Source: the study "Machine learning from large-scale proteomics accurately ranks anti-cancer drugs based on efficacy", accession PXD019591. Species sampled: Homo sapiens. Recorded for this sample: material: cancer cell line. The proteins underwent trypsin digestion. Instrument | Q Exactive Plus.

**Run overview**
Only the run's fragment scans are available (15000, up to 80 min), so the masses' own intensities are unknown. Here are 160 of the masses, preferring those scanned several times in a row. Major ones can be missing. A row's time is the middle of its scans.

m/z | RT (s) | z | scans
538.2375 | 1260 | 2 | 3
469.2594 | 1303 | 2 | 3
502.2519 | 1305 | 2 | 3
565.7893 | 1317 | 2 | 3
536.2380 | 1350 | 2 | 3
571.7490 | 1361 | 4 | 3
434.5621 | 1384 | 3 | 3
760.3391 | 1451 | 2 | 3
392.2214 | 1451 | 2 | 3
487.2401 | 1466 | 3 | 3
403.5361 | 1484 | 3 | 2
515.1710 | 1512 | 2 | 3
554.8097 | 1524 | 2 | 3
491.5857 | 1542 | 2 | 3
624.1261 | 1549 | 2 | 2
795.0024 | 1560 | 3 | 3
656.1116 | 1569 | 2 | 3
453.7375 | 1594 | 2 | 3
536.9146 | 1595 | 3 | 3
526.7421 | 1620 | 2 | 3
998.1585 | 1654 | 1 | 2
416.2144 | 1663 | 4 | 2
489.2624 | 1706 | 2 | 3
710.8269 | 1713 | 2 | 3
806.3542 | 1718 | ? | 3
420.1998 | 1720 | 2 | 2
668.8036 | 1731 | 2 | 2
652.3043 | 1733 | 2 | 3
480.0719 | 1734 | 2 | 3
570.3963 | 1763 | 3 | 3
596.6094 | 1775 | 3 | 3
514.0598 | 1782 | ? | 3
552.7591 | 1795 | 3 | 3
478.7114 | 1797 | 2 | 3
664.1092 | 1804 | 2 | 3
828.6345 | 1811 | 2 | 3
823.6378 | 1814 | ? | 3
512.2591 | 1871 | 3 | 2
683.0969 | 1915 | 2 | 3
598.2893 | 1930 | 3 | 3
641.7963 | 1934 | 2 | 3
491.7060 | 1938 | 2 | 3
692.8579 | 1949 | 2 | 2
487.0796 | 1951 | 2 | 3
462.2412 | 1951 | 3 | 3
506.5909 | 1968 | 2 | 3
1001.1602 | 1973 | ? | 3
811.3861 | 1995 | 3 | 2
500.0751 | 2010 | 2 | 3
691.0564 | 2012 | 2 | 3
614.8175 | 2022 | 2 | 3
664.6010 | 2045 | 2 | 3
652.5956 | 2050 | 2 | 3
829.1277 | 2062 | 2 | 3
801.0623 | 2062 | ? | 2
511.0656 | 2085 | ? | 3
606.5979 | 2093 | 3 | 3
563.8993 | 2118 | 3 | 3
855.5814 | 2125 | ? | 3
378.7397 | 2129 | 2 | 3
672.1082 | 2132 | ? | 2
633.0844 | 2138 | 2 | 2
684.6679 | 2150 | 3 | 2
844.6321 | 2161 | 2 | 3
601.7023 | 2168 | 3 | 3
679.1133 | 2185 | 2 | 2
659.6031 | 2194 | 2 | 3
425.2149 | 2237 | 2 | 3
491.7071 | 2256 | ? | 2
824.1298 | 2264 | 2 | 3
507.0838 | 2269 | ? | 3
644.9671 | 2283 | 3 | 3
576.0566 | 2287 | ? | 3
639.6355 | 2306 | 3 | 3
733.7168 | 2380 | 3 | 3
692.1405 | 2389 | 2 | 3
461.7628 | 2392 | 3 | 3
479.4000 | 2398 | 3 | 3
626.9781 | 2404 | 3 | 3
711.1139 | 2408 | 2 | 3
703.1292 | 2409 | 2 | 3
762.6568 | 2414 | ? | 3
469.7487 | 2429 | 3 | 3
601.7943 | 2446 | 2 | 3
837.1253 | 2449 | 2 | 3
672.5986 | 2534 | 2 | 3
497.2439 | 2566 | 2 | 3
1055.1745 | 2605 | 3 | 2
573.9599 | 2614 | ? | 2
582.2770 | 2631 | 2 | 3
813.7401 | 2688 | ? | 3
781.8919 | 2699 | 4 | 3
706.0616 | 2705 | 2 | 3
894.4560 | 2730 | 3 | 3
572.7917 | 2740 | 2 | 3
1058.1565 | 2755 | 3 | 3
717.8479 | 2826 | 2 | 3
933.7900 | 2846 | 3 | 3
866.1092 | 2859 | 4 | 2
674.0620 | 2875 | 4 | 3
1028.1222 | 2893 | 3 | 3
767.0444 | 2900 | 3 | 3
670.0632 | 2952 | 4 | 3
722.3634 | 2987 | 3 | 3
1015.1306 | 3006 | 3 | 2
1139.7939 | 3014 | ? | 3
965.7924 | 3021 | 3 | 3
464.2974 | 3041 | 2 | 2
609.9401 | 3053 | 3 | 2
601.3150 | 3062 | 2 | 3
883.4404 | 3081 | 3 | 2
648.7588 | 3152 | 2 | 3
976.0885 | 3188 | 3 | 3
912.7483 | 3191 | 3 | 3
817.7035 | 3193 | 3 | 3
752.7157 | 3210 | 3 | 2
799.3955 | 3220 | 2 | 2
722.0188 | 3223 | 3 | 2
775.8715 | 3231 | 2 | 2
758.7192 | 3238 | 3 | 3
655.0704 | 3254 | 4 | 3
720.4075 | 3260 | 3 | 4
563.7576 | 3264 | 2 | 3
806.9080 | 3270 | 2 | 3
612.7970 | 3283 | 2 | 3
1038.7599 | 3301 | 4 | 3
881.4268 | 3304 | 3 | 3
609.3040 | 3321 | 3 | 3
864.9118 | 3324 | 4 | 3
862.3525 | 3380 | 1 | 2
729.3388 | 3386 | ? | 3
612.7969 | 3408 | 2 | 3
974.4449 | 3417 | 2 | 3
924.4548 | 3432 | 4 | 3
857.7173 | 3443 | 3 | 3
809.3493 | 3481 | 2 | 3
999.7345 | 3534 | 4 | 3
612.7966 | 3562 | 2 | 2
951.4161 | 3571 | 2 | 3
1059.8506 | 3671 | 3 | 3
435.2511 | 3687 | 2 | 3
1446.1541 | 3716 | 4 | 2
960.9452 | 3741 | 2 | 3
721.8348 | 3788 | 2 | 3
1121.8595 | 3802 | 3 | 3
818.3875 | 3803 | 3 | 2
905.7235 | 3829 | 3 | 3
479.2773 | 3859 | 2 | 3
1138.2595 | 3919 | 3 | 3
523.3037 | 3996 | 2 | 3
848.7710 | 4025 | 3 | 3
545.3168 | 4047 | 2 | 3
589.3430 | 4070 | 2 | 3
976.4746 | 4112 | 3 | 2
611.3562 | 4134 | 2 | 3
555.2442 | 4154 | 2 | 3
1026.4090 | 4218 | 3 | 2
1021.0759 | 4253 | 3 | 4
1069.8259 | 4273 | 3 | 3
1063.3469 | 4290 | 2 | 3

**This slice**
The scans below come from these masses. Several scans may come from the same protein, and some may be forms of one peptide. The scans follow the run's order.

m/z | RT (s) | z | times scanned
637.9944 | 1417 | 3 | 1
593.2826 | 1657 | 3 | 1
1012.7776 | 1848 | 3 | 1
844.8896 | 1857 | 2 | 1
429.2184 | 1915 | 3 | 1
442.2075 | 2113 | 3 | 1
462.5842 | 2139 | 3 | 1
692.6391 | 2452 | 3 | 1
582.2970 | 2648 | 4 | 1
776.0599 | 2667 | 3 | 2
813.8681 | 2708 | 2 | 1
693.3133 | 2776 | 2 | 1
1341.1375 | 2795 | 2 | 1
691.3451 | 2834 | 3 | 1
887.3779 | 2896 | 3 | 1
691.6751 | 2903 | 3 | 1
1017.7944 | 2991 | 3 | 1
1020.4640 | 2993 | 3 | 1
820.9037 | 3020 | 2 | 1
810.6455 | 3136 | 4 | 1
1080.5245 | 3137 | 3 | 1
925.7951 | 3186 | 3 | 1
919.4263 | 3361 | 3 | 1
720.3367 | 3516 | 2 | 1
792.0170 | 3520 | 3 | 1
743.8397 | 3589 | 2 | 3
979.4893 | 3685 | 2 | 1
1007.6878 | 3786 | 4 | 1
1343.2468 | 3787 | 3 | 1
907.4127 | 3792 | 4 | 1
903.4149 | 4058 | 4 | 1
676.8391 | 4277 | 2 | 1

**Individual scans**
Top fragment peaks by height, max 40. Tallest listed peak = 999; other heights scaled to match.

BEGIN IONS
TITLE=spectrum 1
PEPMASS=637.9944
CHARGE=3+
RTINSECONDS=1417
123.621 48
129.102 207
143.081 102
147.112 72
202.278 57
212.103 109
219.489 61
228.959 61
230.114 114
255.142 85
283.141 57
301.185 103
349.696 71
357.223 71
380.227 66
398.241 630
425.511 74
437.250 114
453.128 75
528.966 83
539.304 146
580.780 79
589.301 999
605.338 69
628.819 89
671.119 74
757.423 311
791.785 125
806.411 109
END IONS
Fragment annotation:
147.112  y1
301.185  y3
398.241  y4
539.304  y12++
143.081  b2
230.114  b3
806.411  b18++
129.102  y1-H2O
380.227  y4-H2O
212.103  b3-H2O
283.141  b4-H2O
605.338  p-H3PO4+++
Peptide: AASAPAKGT(ph)PGKGATPAPPGK
Match probability: 80%
Other candidates: AASAPAKGTPGKGAT(ph)PAPPGK, 5%
The fragments leave the site open.
Protein: Treacle protein (TCOF1, Q13428)

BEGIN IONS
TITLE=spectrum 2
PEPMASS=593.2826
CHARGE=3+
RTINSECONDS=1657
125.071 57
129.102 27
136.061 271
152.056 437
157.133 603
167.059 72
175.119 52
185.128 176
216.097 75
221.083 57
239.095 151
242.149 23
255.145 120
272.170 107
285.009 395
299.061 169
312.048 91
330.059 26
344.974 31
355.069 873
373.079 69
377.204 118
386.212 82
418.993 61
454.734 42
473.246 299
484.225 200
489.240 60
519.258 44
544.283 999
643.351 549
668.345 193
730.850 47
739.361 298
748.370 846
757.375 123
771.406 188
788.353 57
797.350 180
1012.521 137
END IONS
Fragment annotation:
175.119  y1
272.170  y2
386.212  y3
473.246  y4
544.283  y5
643.351  y6
771.406  y7
1012.521  y10
797.350  y15++
185.128  b2
242.149  b3
255.145  y2-NH3
377.204  y7-H2O++
748.370  y15-H3PO4++
788.353  y15-H2O++
668.345  b7-H3PO4
519.258  b11-H3PO4++
157.133  a2
216.097  int SQ
Peptide: ALGSRNS(ph)PGSQVASNPR
Match probability: 90%
Other candidates: ALGS(ph)RNSPGSQVASNPR, 5%
The fragments leave the site open.
Protein: 5'-3' exoribonuclease 2 (XRN2, Q9H0D6)

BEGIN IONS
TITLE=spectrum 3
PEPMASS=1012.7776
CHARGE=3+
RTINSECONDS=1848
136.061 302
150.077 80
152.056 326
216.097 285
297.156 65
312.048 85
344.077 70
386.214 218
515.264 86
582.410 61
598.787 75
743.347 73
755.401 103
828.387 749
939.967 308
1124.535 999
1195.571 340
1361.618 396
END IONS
Fragment annotation:
386.214  y4
515.264  y5
828.387  y8
1124.535  y11
1195.571  y12
939.967  y20++
216.097  b2
297.156  int PAQ
Peptide: SQSSDTEQQS(ph)PTSGGGKVAPAQPSEEGPGR
Match probability: 35%
Other candidates: SQSS(ph)DTEQQSPTSGGGKVAPAQPSEEGPGR, 10%; SQS(ph)SDTEQQSPTSGGGKVAPAQPSEEGPGR, 10%; SQSSDT(ph)EQQSPTSGGGKVAPAQPSEEGPGR, 5%
The fragments leave the site open.
Protein: Eukaryotic translation initiation factor 4B (EIF4B, P23588), if the peptide is right

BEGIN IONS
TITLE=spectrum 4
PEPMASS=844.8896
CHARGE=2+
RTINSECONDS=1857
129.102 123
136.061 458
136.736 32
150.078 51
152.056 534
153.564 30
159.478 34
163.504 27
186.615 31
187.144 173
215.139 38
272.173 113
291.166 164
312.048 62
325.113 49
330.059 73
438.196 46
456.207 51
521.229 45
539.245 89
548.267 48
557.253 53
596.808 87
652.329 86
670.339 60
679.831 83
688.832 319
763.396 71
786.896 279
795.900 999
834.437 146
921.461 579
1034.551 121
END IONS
Fragment annotation:
291.166  y3
548.267  y5
763.396  y7
834.437  y8
921.461  y9
1034.551  y10
596.808  y12++
215.139  b2
129.102  y1-H2O
688.832  y14-H3PO4++
456.207  b5-H3PO4
557.253  b6-H3PO4
670.339  b7-H3PO4
187.144  a2
795.900  p-H3PO4++
Peptide: TIS(ph)DGTISASKQESGK
Match probability: 95%
Protein: Formin-binding protein 1-like (FNBP1L, Q5T0N5)

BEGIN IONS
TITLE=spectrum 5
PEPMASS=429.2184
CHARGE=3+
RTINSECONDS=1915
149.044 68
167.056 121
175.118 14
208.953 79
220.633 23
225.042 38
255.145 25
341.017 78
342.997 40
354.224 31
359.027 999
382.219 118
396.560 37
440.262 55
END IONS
Fragment annotation:
175.118  y1
440.262  y4
220.633  y4++
382.219  b4
255.145  y2-NH3
354.224  a4
396.560  p-H3PO4+++
Peptide: RPGAPSLS(ph)PAPR
Match probability: 50%
Other candidates: RPGAPS(ph)LSPAPR, 40%
The fragments leave the site open.
Protein: DDB1- and CUL4-associated factor 10 (DCAF10, Q5QP82)

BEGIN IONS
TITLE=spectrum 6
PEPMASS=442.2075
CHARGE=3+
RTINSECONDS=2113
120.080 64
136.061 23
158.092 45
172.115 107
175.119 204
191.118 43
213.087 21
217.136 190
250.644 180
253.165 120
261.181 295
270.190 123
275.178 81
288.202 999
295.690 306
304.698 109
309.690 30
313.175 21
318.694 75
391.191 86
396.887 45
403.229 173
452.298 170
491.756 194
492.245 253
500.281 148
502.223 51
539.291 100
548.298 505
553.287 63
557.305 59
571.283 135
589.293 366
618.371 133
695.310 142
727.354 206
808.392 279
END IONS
Fragment annotation:
175.119  y1
288.202  y2
403.229  y3
500.281  y4
250.644  y4++
557.305  y5
158.092  y1-NH3
270.190  y2-H2O
539.291  y5-H2O
491.756  y9-H3PO4++
548.298  y10-H3PO4++
727.354  b7-H3PO4
217.136  a2
213.087  int PD
Peptide: MIRAES(ph)GPDLR
Match probability: 99%
Protein: Desmoplakin (DSP, P15924)

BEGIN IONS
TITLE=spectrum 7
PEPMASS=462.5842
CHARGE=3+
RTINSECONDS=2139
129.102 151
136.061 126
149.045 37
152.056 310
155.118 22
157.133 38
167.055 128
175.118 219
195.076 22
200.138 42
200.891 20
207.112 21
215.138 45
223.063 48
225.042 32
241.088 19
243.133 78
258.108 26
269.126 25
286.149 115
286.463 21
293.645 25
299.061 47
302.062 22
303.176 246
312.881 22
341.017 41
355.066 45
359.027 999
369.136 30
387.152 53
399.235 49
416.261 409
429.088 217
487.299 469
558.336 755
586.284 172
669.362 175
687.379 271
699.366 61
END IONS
Fragment annotation:
175.118  y1
303.176  y2
416.261  y3
487.299  y4
558.336  y5
687.379  y6
200.138  b2
586.284  b5
293.645  b5++
699.366  b6
286.149  y2-NH3
399.235  y3-NH3
669.362  y6-H2O
215.138  int EL-CO
243.133  int EL
258.108  int QE
387.152  int QEE
Peptide: AKQEELEAALQR
Match probability: 99%
Protein: Keratin, type II cytoskeletal 7 (KRT7, P08729) (or a close relative)

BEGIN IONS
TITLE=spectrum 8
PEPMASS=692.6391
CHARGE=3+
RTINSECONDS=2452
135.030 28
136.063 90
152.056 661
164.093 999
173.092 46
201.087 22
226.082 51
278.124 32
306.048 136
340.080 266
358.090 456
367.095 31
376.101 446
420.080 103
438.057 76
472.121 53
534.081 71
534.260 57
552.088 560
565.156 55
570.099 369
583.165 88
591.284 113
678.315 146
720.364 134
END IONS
Fragment annotation:
534.260  y6
591.284  y7
678.315  y8
720.364  y14++
201.087  b2
173.092  a2
Peptide: AES(ph)GPDLRYEVTSGGGGTSR
Match probability: 90%
Protein: Desmoplakin (DSP, P15924)

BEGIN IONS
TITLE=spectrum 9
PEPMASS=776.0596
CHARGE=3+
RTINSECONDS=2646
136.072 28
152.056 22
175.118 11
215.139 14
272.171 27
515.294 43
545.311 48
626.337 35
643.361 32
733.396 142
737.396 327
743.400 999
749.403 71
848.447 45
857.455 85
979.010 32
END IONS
Fragment annotation:
175.118  y1
272.171  y2
643.361  y6
545.311  y10++
515.294  b5
626.337  y6-NH3
857.455  b19-H3PO4++
979.010  b21-H3PO4++
743.400  p-H3PO4+++
Peptide: LSSARPGGLGSSS(ph)LYGLGASRPR
Match probability: 35%
Other candidates: LSSARPGGLGS(ph)SSLYGLGASRPR, 25%; LSSARPGGLGSS(ph)SLYGLGASRPR, 20%
The fragments leave the site open.
Protein: Keratin, type II cytoskeletal 7 (KRT7, P08729) (or a close relative), if the peptide is right

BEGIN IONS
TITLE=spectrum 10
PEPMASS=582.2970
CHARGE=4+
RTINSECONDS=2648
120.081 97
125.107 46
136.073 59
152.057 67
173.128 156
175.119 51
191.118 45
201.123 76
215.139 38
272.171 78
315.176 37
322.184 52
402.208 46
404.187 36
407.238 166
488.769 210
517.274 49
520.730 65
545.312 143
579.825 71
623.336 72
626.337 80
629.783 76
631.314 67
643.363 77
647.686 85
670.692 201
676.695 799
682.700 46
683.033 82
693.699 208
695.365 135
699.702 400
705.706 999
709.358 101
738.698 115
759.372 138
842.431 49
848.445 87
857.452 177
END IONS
Fragment annotation:
175.119  y1
272.171  y2
643.363  y6
322.184  y6++
407.238  y8++
488.769  y9++
545.312  y10++
709.358  y21+++
201.123  b2
626.337  y6-NH3
579.825  y11-H3PO4++
623.336  y12-H3PO4++
695.365  y14-H3PO4++
857.452  b19-H3PO4++
173.128  a2
315.176  int SAR
402.208  int SSAR
136.073  imm(Y)
Peptide: LSSARPGGLGSSS(ph)LYGLGASRPR
Match probability: 80%
Other candidates: LSSARPGGLGSS(ph)SLYGLGASRPR, 15%
The fragments leave the site open.
Protein: Keratin, type II cytoskeletal 7 (KRT7, P08729) (or a close relative)

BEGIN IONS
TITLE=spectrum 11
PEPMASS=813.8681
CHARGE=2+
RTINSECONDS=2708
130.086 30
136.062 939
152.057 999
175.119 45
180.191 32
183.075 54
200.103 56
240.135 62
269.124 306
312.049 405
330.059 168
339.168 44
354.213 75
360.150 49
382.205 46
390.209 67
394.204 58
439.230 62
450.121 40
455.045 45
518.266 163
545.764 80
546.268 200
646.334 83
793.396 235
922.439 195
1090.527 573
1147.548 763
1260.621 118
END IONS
Fragment annotation:
175.119  y1
390.209  y3
518.266  y5
793.396  y7
922.439  y8
1090.527  y10
545.764  y10++
1147.548  y11
200.103  b2
183.075  b2-NH3
269.124  b3-H3PO4
382.205  b4-H3PO4
439.230  b5-H3PO4
Peptide: AQS(ph)LGPAEFQGASQR
Match probability: 99%
Protein: Serine/threonine-protein kinase PAK 6 (PAK6, Q9NQU5)

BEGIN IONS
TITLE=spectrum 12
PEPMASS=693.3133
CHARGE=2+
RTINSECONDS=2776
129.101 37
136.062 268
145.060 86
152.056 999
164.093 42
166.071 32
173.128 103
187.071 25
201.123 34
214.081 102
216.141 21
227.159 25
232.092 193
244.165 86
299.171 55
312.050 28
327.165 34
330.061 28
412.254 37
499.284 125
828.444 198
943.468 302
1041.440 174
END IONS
Fragment annotation:
244.165  y2
1041.440  y9
145.060  b2
232.092  b3
129.101  y1-H2O
412.254  y4-H3PO4
499.284  y5-H3PO4
828.444  y8-H3PO4
943.468  y9-H3PO4
214.081  b3-H2O
327.165  b4-H2O
173.128  int SL-CO
201.123  int SL
Peptide: SGSLDSELSVS(ph)PK
Match probability: 95%
Protein: A-kinase anchor protein 13 (AKAP13, Q12802)

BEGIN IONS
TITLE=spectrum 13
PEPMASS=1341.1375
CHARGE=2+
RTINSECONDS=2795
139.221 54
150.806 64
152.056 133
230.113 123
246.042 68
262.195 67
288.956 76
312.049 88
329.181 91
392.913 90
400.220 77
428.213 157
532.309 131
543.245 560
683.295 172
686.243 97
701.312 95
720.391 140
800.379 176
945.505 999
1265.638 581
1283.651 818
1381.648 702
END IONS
Fragment annotation:
532.309  y5
720.391  y7
945.505  y9
1381.648  y13
230.113  b2
329.181  y3-NH3
1283.651  y13-H3PO4
428.213  int PSSGV
543.245  int PSSGVD
Peptide: TQPSSGVDSAVGTLPATS(ph)PQSTSVQAK
Match probability: 55%
Other candidates: TQPSSGVDSAVGTLPAT(ph)SPQSTSVQAK, 5%
The fragments leave the site open.
Protein: Treacle protein (TCOF1, Q13428), if the peptide is right

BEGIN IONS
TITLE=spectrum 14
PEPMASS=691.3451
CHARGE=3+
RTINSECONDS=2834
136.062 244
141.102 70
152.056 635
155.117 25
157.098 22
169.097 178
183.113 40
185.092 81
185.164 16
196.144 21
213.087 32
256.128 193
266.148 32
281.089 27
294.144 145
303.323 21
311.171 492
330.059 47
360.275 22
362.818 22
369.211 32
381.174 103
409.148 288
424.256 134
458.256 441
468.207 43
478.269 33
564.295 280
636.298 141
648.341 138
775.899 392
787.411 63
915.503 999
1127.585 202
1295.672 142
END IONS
Fragment annotation:
478.269  y4
915.503  y8
458.256  y8++
1127.585  y10
564.295  y10++
1295.672  y12
648.341  y12++
775.899  y15++
281.089  b2
409.148  b3
183.113  b2-H3PO4
311.171  b3-H3PO4
424.256  b4-H3PO4
141.102  int PA-CO
157.098  int SP-CO
169.097  int PA
185.092  int SP
213.087  int PD
256.128  int PAS
266.148  int PAP
369.211  int LPAS
381.174  int PAPD
Peptide: S(ph)LQLPASPAPDPSPRPAYK
Match probability: 90%
Protein: Pleckstrin homology domain-containing family A member 6 (PLEKHA6, Q9Y2H5)

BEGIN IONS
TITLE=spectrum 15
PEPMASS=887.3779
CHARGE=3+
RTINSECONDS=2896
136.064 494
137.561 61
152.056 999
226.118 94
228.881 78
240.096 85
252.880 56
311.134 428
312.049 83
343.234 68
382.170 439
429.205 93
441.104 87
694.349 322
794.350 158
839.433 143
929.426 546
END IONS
Fragment annotation:
429.205  y4
694.349  y7
240.096  b2
311.134  b3
382.170  b4
Peptide: (pyro)-QQAAYYAQTS(ph)PQGM(ox)PQHPPAPQGQ
Match probability: 35%
Other candidates: (pyro)-QQAAYY(ph)AQTSPQGM(ox)PQHPPAPQGQ, 10%; (pyro)-QQAAYYAQT(ph)SPQGM(ox)PQHPPAPQGQ, 5%
The fragments leave the site open.
Protein: Far upstream element-binding protein 1 (FUBP1, Q96AE4), if the peptide is right

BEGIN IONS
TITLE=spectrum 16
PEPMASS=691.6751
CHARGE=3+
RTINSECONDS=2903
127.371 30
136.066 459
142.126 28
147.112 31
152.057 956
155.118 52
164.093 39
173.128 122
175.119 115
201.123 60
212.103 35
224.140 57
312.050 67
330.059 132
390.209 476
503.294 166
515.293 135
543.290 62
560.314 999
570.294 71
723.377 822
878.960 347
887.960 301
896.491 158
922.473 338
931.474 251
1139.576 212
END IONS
Fragment annotation:
175.119  y1
390.209  y4
503.294  y5
560.314  y6
723.377  y7
201.123  b2
515.293  b5
896.491  b10
543.290  y6-NH3
887.960  y19-H3PO4++
931.474  y20-H3PO4++
1139.576  b13-H3PO4
570.294  b13-H3PO4++
173.128  a2
212.103  int PGG
Peptide: LSSARPGGLGSS(ph)SLYGLGASR
Match probability: 40%
Other candidates: LSSARPGGLGS(ph)SSLYGLGASR, 35%; LSSARPGGLGSSS(ph)LYGLGASR, 25%
The fragments leave the site open.
Protein: Keratin, type II cytoskeletal 7 (KRT7, P08729) (or a close relative)

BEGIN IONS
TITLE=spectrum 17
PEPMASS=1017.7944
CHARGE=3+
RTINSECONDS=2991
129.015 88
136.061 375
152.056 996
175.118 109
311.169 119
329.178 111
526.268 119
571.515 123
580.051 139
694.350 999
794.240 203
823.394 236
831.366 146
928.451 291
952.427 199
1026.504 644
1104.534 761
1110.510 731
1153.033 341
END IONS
Fragment annotation:
175.118  y1
526.268  y4
694.350  y6
823.394  y7
952.427  y8
1110.510  y10
928.451  y16++
1026.504  y18++
329.178  b3
1104.534  y20-H3PO4++
311.169  b3-H2O
Peptide: LSQSSQDSS(ph)PVRNLQSFGTEEPAYSTR
Match probability: 80%
Other candidates: LSQSSQDS(ph)SPVRNLQSFGTEEPAYSTR, 10%
The fragments leave the site open.
Protein: Histone acetyltransferase KAT7 (KAT7, O95251)

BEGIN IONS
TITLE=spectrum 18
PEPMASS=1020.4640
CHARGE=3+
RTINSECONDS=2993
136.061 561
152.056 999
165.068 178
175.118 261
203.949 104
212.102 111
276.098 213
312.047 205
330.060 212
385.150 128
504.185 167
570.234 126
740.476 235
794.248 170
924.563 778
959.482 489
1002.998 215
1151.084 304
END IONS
Fragment annotation:
175.118  y1
740.476  y7
924.563  y9
959.482  y19++
1002.998  y20++
276.098  b2
504.185  b4
212.102  b2-CH4SO
Peptide: M(ox)QNNSS(ph)PSISPNTSFTSDGSPSPLGGIKR
Match probability: 65%
Other candidates: M(ox)QNNSSPS(ph)ISPNTSFTSDGSPSPLGGIKR, 10%; M(ox)QNNS(ph)SPSISPNTSFTSDGSPSPLGGIKR, 10%
The fragments leave the site open.
Protein: 5'-3' exoribonuclease 2 (XRN2, Q9H0D6)

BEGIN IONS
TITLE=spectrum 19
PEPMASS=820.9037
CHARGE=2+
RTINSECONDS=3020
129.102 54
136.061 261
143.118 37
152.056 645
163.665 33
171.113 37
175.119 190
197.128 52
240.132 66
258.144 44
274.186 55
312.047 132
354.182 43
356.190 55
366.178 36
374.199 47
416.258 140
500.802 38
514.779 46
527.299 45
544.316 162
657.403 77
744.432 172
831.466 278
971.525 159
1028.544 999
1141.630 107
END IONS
Fragment annotation:
175.119  y1
274.186  y2
416.258  y4
544.316  y5
657.403  y6
744.432  y7
831.466  y8
171.113  b2
258.144  b3
527.299  y5-NH3
971.525  y10-H3PO4
1028.544  y11-H3PO4
514.779  y11-H3PO4++
1141.630  y12-H3PO4
240.132  b3-H2O
143.118  a2
Peptide: LGSSGLGS(ph)ASSIQAAVR
Match probability: 98%
Protein: E3 ubiquitin-protein ligase HUWE1 (HUWE1, Q7Z6Z7)

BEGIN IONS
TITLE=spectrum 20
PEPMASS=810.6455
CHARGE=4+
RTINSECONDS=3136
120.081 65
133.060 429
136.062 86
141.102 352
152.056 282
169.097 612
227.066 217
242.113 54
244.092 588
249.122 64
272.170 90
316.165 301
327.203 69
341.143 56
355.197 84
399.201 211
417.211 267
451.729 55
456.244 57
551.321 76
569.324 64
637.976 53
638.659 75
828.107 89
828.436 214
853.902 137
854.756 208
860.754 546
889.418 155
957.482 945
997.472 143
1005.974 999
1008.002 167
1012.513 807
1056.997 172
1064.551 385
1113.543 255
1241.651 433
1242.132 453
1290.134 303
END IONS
Fragment annotation:
272.170  y2
1012.513  y10
853.902  y16++
889.418  y17++
1056.997  y20++
1113.543  y21++
860.754  y25+++
244.092  b2
341.143  b3
957.482  y19-H3PO4++
1008.002  y20-H3PO4++
1064.551  y21-H3PO4++
1241.651  y25-H3PO4++
227.066  b2-NH3
997.472  b10-NH3
141.102  int PA-CO
169.097  int PA
242.113  int PSG
249.122  int FT
316.165  int PAF
355.197  int PSGI
417.211  int PAFT
569.324  int PSGILT
120.081  imm(F)
Peptide: DQPAFTPSGILTPHALGSRNS(ph)PGSQVASNPR
Match probability: 65%
Other candidates: DQPAFTPSGILTPHALGS(ph)RNSPGSQVASNPR, 20%
The fragments leave the site open.
Protein: 5'-3' exoribonuclease 2 (XRN2, Q9H0D6)

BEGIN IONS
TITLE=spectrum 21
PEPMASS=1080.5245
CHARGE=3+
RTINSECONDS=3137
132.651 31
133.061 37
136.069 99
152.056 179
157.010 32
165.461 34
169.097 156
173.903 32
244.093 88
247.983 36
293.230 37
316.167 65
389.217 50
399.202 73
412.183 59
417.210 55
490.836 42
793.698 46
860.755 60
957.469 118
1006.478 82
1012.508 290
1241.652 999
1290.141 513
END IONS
Fragment annotation:
1012.508  y10
1006.478  y19++
244.093  b2
412.183  b4
957.469  y19-H3PO4++
1241.652  y25-H3PO4++
169.097  int PA
316.167  int PAF
417.210  int PAFT
Peptide: DQPAFTPSGILTPHALGSRNS(ph)PGSQVASNPR
Match probability: 50%
Other candidates: DQPAFTPSGILTPHALGS(ph)RNSPGSQVASNPR, 10%
The fragments leave the site open.
Protein: 5'-3' exoribonuclease 2 (XRN2, Q9H0D6), if the peptide is right

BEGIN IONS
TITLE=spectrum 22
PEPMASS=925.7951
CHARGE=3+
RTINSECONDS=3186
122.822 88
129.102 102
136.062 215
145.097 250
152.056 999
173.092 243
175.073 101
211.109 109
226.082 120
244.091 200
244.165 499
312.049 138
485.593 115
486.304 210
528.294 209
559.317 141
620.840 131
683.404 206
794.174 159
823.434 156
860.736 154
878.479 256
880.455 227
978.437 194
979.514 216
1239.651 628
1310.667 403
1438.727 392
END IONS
Fragment annotation:
244.165  y2
173.092  b2
1310.667  b13
1438.727  b14
129.102  y1-H2O
683.404  y7-H3PO4
528.294  y10-H3PO4++
145.097  a2
Peptide: TASAETPRPSQLAQPSPFQLS(ph)ASVPK
Match probability: 45%
Other candidates: TASAETPRPSQLAQPSPFQLSAS(ph)VPK, 40%
The fragments leave the site open.
Protein: Signal-induced proliferation-associated 1-like protein 3 (SIPA1L3, O60292)

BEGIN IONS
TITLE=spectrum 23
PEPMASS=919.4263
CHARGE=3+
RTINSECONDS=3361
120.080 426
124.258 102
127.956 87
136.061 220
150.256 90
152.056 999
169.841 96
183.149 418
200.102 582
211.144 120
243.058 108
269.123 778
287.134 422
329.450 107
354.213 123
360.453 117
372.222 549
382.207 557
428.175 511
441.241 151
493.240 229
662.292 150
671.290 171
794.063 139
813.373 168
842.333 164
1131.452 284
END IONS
Fragment annotation:
372.222  y3
842.333  y7
1131.452  y10
200.102  b2
287.134  b3
354.213  y3-H2O
441.241  y4-H3PO4
662.292  y12-H2O++
269.123  b3-H2O
382.207  b4-H2O
183.149  int LP-CO
211.144  int LP
428.175  int PSDQ
120.080  imm(F)
Peptide: AQSLPSDQPVGTFSPLTTSDTSS(ph)PQK
Match probability: 85%
Protein: Serine/threonine-protein kinase PAK 6 (PAK6, Q9NQU5)

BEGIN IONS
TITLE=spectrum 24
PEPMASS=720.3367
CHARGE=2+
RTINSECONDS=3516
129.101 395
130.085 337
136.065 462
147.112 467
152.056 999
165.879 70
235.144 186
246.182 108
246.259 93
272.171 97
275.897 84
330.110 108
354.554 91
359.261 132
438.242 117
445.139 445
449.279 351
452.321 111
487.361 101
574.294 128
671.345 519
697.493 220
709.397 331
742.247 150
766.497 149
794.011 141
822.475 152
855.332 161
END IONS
Fragment annotation:
147.112  y1
246.182  y2
359.261  y3
487.361  y4
697.493  y6
330.110  b3
445.139  b4
129.101  y1-H2O
130.085  y1-NH3
449.279  y8-H3PO4++
742.247  b7-H3PO4
855.332  b8-H3PO4
671.345  p-H3PO4++
452.321  int PIKI
Peptide: (pyro)-QSMDMS(ph)PIKIVK
Match probability: 99%
Protein: ATP-dependent RNA helicase DHX8 (DHX8, Q14562)

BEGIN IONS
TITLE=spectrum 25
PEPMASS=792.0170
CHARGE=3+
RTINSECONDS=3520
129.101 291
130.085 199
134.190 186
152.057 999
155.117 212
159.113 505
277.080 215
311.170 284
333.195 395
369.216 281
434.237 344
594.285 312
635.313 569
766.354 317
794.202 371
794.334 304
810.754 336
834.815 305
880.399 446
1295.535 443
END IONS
Fragment annotation:
333.195  y2
434.237  y3
635.313  y5
766.354  y6
880.399  y7
1295.535  y11
129.101  y1-H2O
130.085  y1-NH3
369.216  b4-H3PO4
Peptide: S(ph)VSIQNITGVGNDENMSNTWK
Match probability: 40%
Other candidates: SVS(ph)IQNITGVGNDENMSNTWK, 35%; SVSIQNIT(ph)GVGNDENMSNTWK, 15%
The fragments leave the site open.
Protein: A-kinase anchor protein 13 (AKAP13, Q12802)

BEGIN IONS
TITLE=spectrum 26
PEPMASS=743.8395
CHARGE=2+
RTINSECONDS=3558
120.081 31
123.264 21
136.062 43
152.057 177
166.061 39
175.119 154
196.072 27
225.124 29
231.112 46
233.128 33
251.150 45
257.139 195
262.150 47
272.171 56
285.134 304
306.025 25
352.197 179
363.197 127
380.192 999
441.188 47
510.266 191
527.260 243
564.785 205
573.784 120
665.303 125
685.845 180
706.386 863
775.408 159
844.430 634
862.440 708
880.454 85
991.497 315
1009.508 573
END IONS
Fragment annotation:
175.119  y1
262.150  y2
363.197  y3
510.266  y4
706.386  y6
380.192  b3
527.260  b4
775.408  y7-H3PO4
862.440  y8-H3PO4
1009.508  y9-H3PO4
573.784  y10-H3PO4++
225.124  b2-H2O
352.197  a3
251.150  int IH
257.139  int HF-CO
285.134  int HF
120.081  imm(F)
Peptide: (ac)-SIHFSS(ph)PVFTSR
Match probability: 95%
Protein: Keratin, type II cytoskeletal 7 (KRT7, P08729) (or a close relative)

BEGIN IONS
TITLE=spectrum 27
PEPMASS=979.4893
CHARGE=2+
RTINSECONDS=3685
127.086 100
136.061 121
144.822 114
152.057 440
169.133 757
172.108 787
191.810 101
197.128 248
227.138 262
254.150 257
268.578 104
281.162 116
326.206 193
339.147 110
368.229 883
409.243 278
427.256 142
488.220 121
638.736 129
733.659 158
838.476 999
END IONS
Fragment annotation: no ion series assigned
Peptide: no peptide assigned

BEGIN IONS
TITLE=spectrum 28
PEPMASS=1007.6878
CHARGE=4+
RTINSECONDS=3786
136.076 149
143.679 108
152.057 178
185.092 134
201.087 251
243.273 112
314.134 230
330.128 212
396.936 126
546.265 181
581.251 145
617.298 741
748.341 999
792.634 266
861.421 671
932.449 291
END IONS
Fragment annotation:
546.265  y4
617.298  y5
748.341  y6
861.421  y7
932.449  y8
185.092  b2
314.134  b3
201.087  int AE
330.128  int AEE
136.076  imm(Y)
Peptide: (ac)-AAEEPQQQKQEPLGS(ph)DSEGVNC(cam)LAYDEAIMAQQDR
Match probability: 20%
Other candidates: (ac)-AAEEPQQQKQEPLGSDS(ph)EGVNC(cam)LAYDEAIMAQQDR, 20%; (ac)-AAEEPQQQKQEPLGSDSEGVNC(cam)LAY(ph)DEAIMAQQDR, 15%
The fragments leave the site open.
Protein: Ubiquitin thioesterase OTUB1 (OTUB1, Q96FW1), if the peptide is right

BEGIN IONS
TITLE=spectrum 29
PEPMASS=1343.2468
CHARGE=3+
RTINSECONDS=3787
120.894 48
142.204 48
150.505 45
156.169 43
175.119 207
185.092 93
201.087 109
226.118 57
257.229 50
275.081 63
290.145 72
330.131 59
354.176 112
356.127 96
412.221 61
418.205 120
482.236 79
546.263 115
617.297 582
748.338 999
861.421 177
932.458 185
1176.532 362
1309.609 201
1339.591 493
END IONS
Fragment annotation:
175.119  y1
290.145  y2
418.205  y3
546.263  y4
617.297  y5
748.338  y6
861.421  y7
932.458  y8
1176.532  y10
1339.591  y11
185.092  b2
1309.609  b11
201.087  int AE
226.118  int PQ
275.081  int NC(cam)
330.131  int AEE
354.176  int PQQ
482.236  int PQQQ
Peptide: (ac)-AAEEPQQQKQEPLGSDS(ph)EGVNC(cam)LAYDEAIMAQQDR
Match probability: 45%
Other candidates: (ac)-AAEEPQQQKQEPLGS(ph)DSEGVNC(cam)LAYDEAIMAQQDR, 45%
The fragments leave the site open.
Protein: Ubiquitin thioesterase OTUB1 (OTUB1, Q96FW1)

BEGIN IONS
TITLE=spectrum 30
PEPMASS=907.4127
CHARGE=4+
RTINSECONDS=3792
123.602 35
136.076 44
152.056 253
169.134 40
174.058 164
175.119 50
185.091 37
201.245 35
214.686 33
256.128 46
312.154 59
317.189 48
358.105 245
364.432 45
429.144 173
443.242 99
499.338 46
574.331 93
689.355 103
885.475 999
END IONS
Fragment annotation:
175.119  y1
317.189  y3
574.331  y6
689.355  y7
885.475  y9
443.242  y9++
174.058  b1
358.105  b3-H3PO4
429.144  b4-H3PO4
185.091  int SP
312.154  int DVP
Peptide: (ac)-MDS(ph)AGQDINLNSPNKGLLSDSM(ox)TDVPVDTGVAAR
Match probability: 30%
Other candidates: (ac)-MDSAGQDINLNS(ph)PNKGLLSDSM(ox)TDVPVDTGVAAR, 15%
The fragments leave the site open.
Protein: Tumor protein D54 (TPD52L2, O43399), if the peptide is right

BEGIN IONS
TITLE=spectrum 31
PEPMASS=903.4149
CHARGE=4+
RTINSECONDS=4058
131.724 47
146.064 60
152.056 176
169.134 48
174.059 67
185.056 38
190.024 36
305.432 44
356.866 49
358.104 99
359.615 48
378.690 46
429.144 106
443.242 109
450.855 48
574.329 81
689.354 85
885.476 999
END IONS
Fragment annotation:
574.329  y6
689.354  y7
885.476  y9
443.242  y9++
174.059  b1
358.104  b3-H2O
429.144  b4-H2O
146.064  a1
Peptide: (ac)-MDSAGQDINLNS(ph)PNKGLLSDSMTDVPVDTGVAAR
Match probability: 20%
Other candidates: (ac)-MDS(ph)AGQDINLNSPNKGLLSDSMTDVPVDTGVAAR, 20%; (ac)-MDSAGQDINLNSPNKGLLSDS(ph)MTDVPVDTGVAAR, 5%; (ac)-MDSAGQDINLNSPNKGLLS(ph)DSMTDVPVDTGVAAR, 5%
The fragments leave the site open.
Protein: Tumor protein D54 (TPD52L2, O43399), if the peptide is right

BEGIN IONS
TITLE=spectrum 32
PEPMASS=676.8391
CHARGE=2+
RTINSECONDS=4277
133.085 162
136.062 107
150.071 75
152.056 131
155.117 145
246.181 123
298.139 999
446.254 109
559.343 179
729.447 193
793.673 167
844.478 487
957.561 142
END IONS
Fragment annotation:
246.181  y2
446.254  y4
559.343  y5
729.447  y7
844.478  y8
957.561  y9
298.139  b3-H3PO4
Peptide: S(ph)LDLDGIIAEVK
Match probability: 99%
Protein: Keratin, type II cytoskeletal 7 (KRT7, P08729) (or a close relative)

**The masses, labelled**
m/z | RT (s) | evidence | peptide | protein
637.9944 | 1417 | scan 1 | AASAPAKGT(ph)PGKGATPAPPGK (site uncertain) | TCOF1
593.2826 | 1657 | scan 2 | ALGSRNS(ph)PGSQVASNPR (site uncertain) | XRN2
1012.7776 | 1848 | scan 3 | SQSSDTEQQS(ph)PTSGGGKVAPAQPSEEGPGR (only a guess) | EIF4B, if the peptide is right
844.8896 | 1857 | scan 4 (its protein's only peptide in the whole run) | TIS(ph)DGTISASKQESGK | FNBP1L (rests on one peptide)
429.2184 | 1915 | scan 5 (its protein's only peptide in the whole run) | RPGAPSLS(ph)PAPR (site uncertain) | DCAF10 (rests on one peptide)
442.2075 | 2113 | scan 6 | MIRAES(ph)GPDLR | DSP
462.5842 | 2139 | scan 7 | AKQEELEAALQR | KRT7 (or a close relative)
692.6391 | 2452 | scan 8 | AES(ph)GPDLRYEVTSGGGGTSR | DSP
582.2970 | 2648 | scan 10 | LSSARPGGLGSSS(ph)LYGLGASRPR (site uncertain) | KRT7 (or a close relative)
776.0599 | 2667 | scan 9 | LSSARPGGLGSSS(ph)LYGLGASRPR (only a guess) | KRT7 (or a close relative), if the peptide is right
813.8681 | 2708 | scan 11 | AQS(ph)LGPAEFQGASQR | PAK6
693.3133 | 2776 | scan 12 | SGSLDSELSVS(ph)PK | AKAP13
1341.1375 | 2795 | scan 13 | TQPSSGVDSAVGTLPATS(ph)PQSTSVQAK (uncertain) | TCOF1, if the peptide is right
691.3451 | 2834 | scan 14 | S(ph)LQLPASPAPDPSPRPAYK | PLEKHA6
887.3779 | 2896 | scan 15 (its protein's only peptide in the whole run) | (pyro)-QQAAYYAQTS(ph)PQGM(ox)PQHPPAPQGQ (only a guess) | FUBP1, if the peptide is right (rests on one peptide)
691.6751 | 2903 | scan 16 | LSSARPGGLGSS(ph)SLYGLGASR (site uncertain) | KRT7 (or a close relative)
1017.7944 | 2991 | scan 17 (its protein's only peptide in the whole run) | LSQSSQDSS(ph)PVRNLQSFGTEEPAYSTR (site uncertain) | KAT7 (rests on one peptide)
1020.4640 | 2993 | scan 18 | M(ox)QNNSS(ph)PSISPNTSFTSDGSPSPLGGIKR (site uncertain) | XRN2
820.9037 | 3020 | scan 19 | LGSSGLGS(ph)ASSIQAAVR | HUWE1
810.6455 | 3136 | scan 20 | DQPAFTPSGILTPHALGSRNS(ph)PGSQVASNPR (site uncertain) | XRN2
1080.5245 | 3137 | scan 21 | DQPAFTPSGILTPHALGSRNS(ph)PGSQVASNPR (only a guess) | XRN2, if the peptide is right
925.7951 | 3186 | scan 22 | TASAETPRPSQLAQPSPFQLS(ph)ASVPK (site uncertain) | SIPA1L3
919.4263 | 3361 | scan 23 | AQSLPSDQPVGTFSPLTTSDTSS(ph)PQK | PAK6
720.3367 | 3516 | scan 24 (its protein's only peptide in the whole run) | (pyro)-QSMDMS(ph)PIKIVK | DHX8 (rests on one peptide)
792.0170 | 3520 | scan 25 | S(ph)VSIQNITGVGNDENMSNTWK (site uncertain) | AKAP13
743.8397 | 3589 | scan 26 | (ac)-SIHFSS(ph)PVFTSR | KRT7 (or a close relative)
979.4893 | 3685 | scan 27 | unlabelled | -
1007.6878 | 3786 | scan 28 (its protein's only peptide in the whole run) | (ac)-AAEEPQQQKQEPLGS(ph)DSEGVNC(cam)LAYDEAIMAQQDR (only a guess) | OTUB1, if the peptide is right (rests on one peptide)
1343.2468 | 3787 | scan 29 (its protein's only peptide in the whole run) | (ac)-AAEEPQQQKQEPLGSDS(ph)EGVNC(cam)LAYDEAIMAQQDR (site uncertain) | OTUB1 (rests on one peptide)
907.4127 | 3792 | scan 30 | (ac)-MDS(ph)AGQDINLNSPNKGLLSDSM(ox)TDVPVDTGVAAR (only a guess) | TPD52L2, if the peptide is right
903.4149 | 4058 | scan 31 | (ac)-MDSAGQDINLNS(ph)PNKGLLSDSMTDVPVDTGVAAR (only a guess) | TPD52L2, if the peptide is right
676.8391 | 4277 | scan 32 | S(ph)LDLDGIIAEVK | KRT7 (or a close relative)

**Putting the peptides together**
- Scans 2, 18 and 20: 3 peptides of 5'-3' exoribonuclease 2 (XRN2, Q9H0D6). These scans cover residues 428-458 and 466-494 of its 950 residues. Scan 21 may belong here too.
- Scans 6 and 8: 2 peptides of Desmoplakin (DSP, P15924). These scans cover residues 17-39 of its 2871 residues.
- Scans 7, 10, 16, 26 and 32: 5 peptides of Keratin, type II cytoskeletal 7 (KRT7, P08729). These scans cover residues 2-13, 26-48, 254-265 and 352-363 of its 469 residues. Scan 9 may belong here too.
- Scans 11 and 23: 2 peptides of Serine/threonine-protein kinase PAK 6 (PAK6, Q9NQU5). These scans cover residues 177-191 and 306-331 of its 681 residues.
- Scans 12 and 25: 2 peptides of A-kinase anchor protein 13 (AKAP13, Q12802). These scans cover residues 1904-1924 and 2718-2730 of its 2813 residues.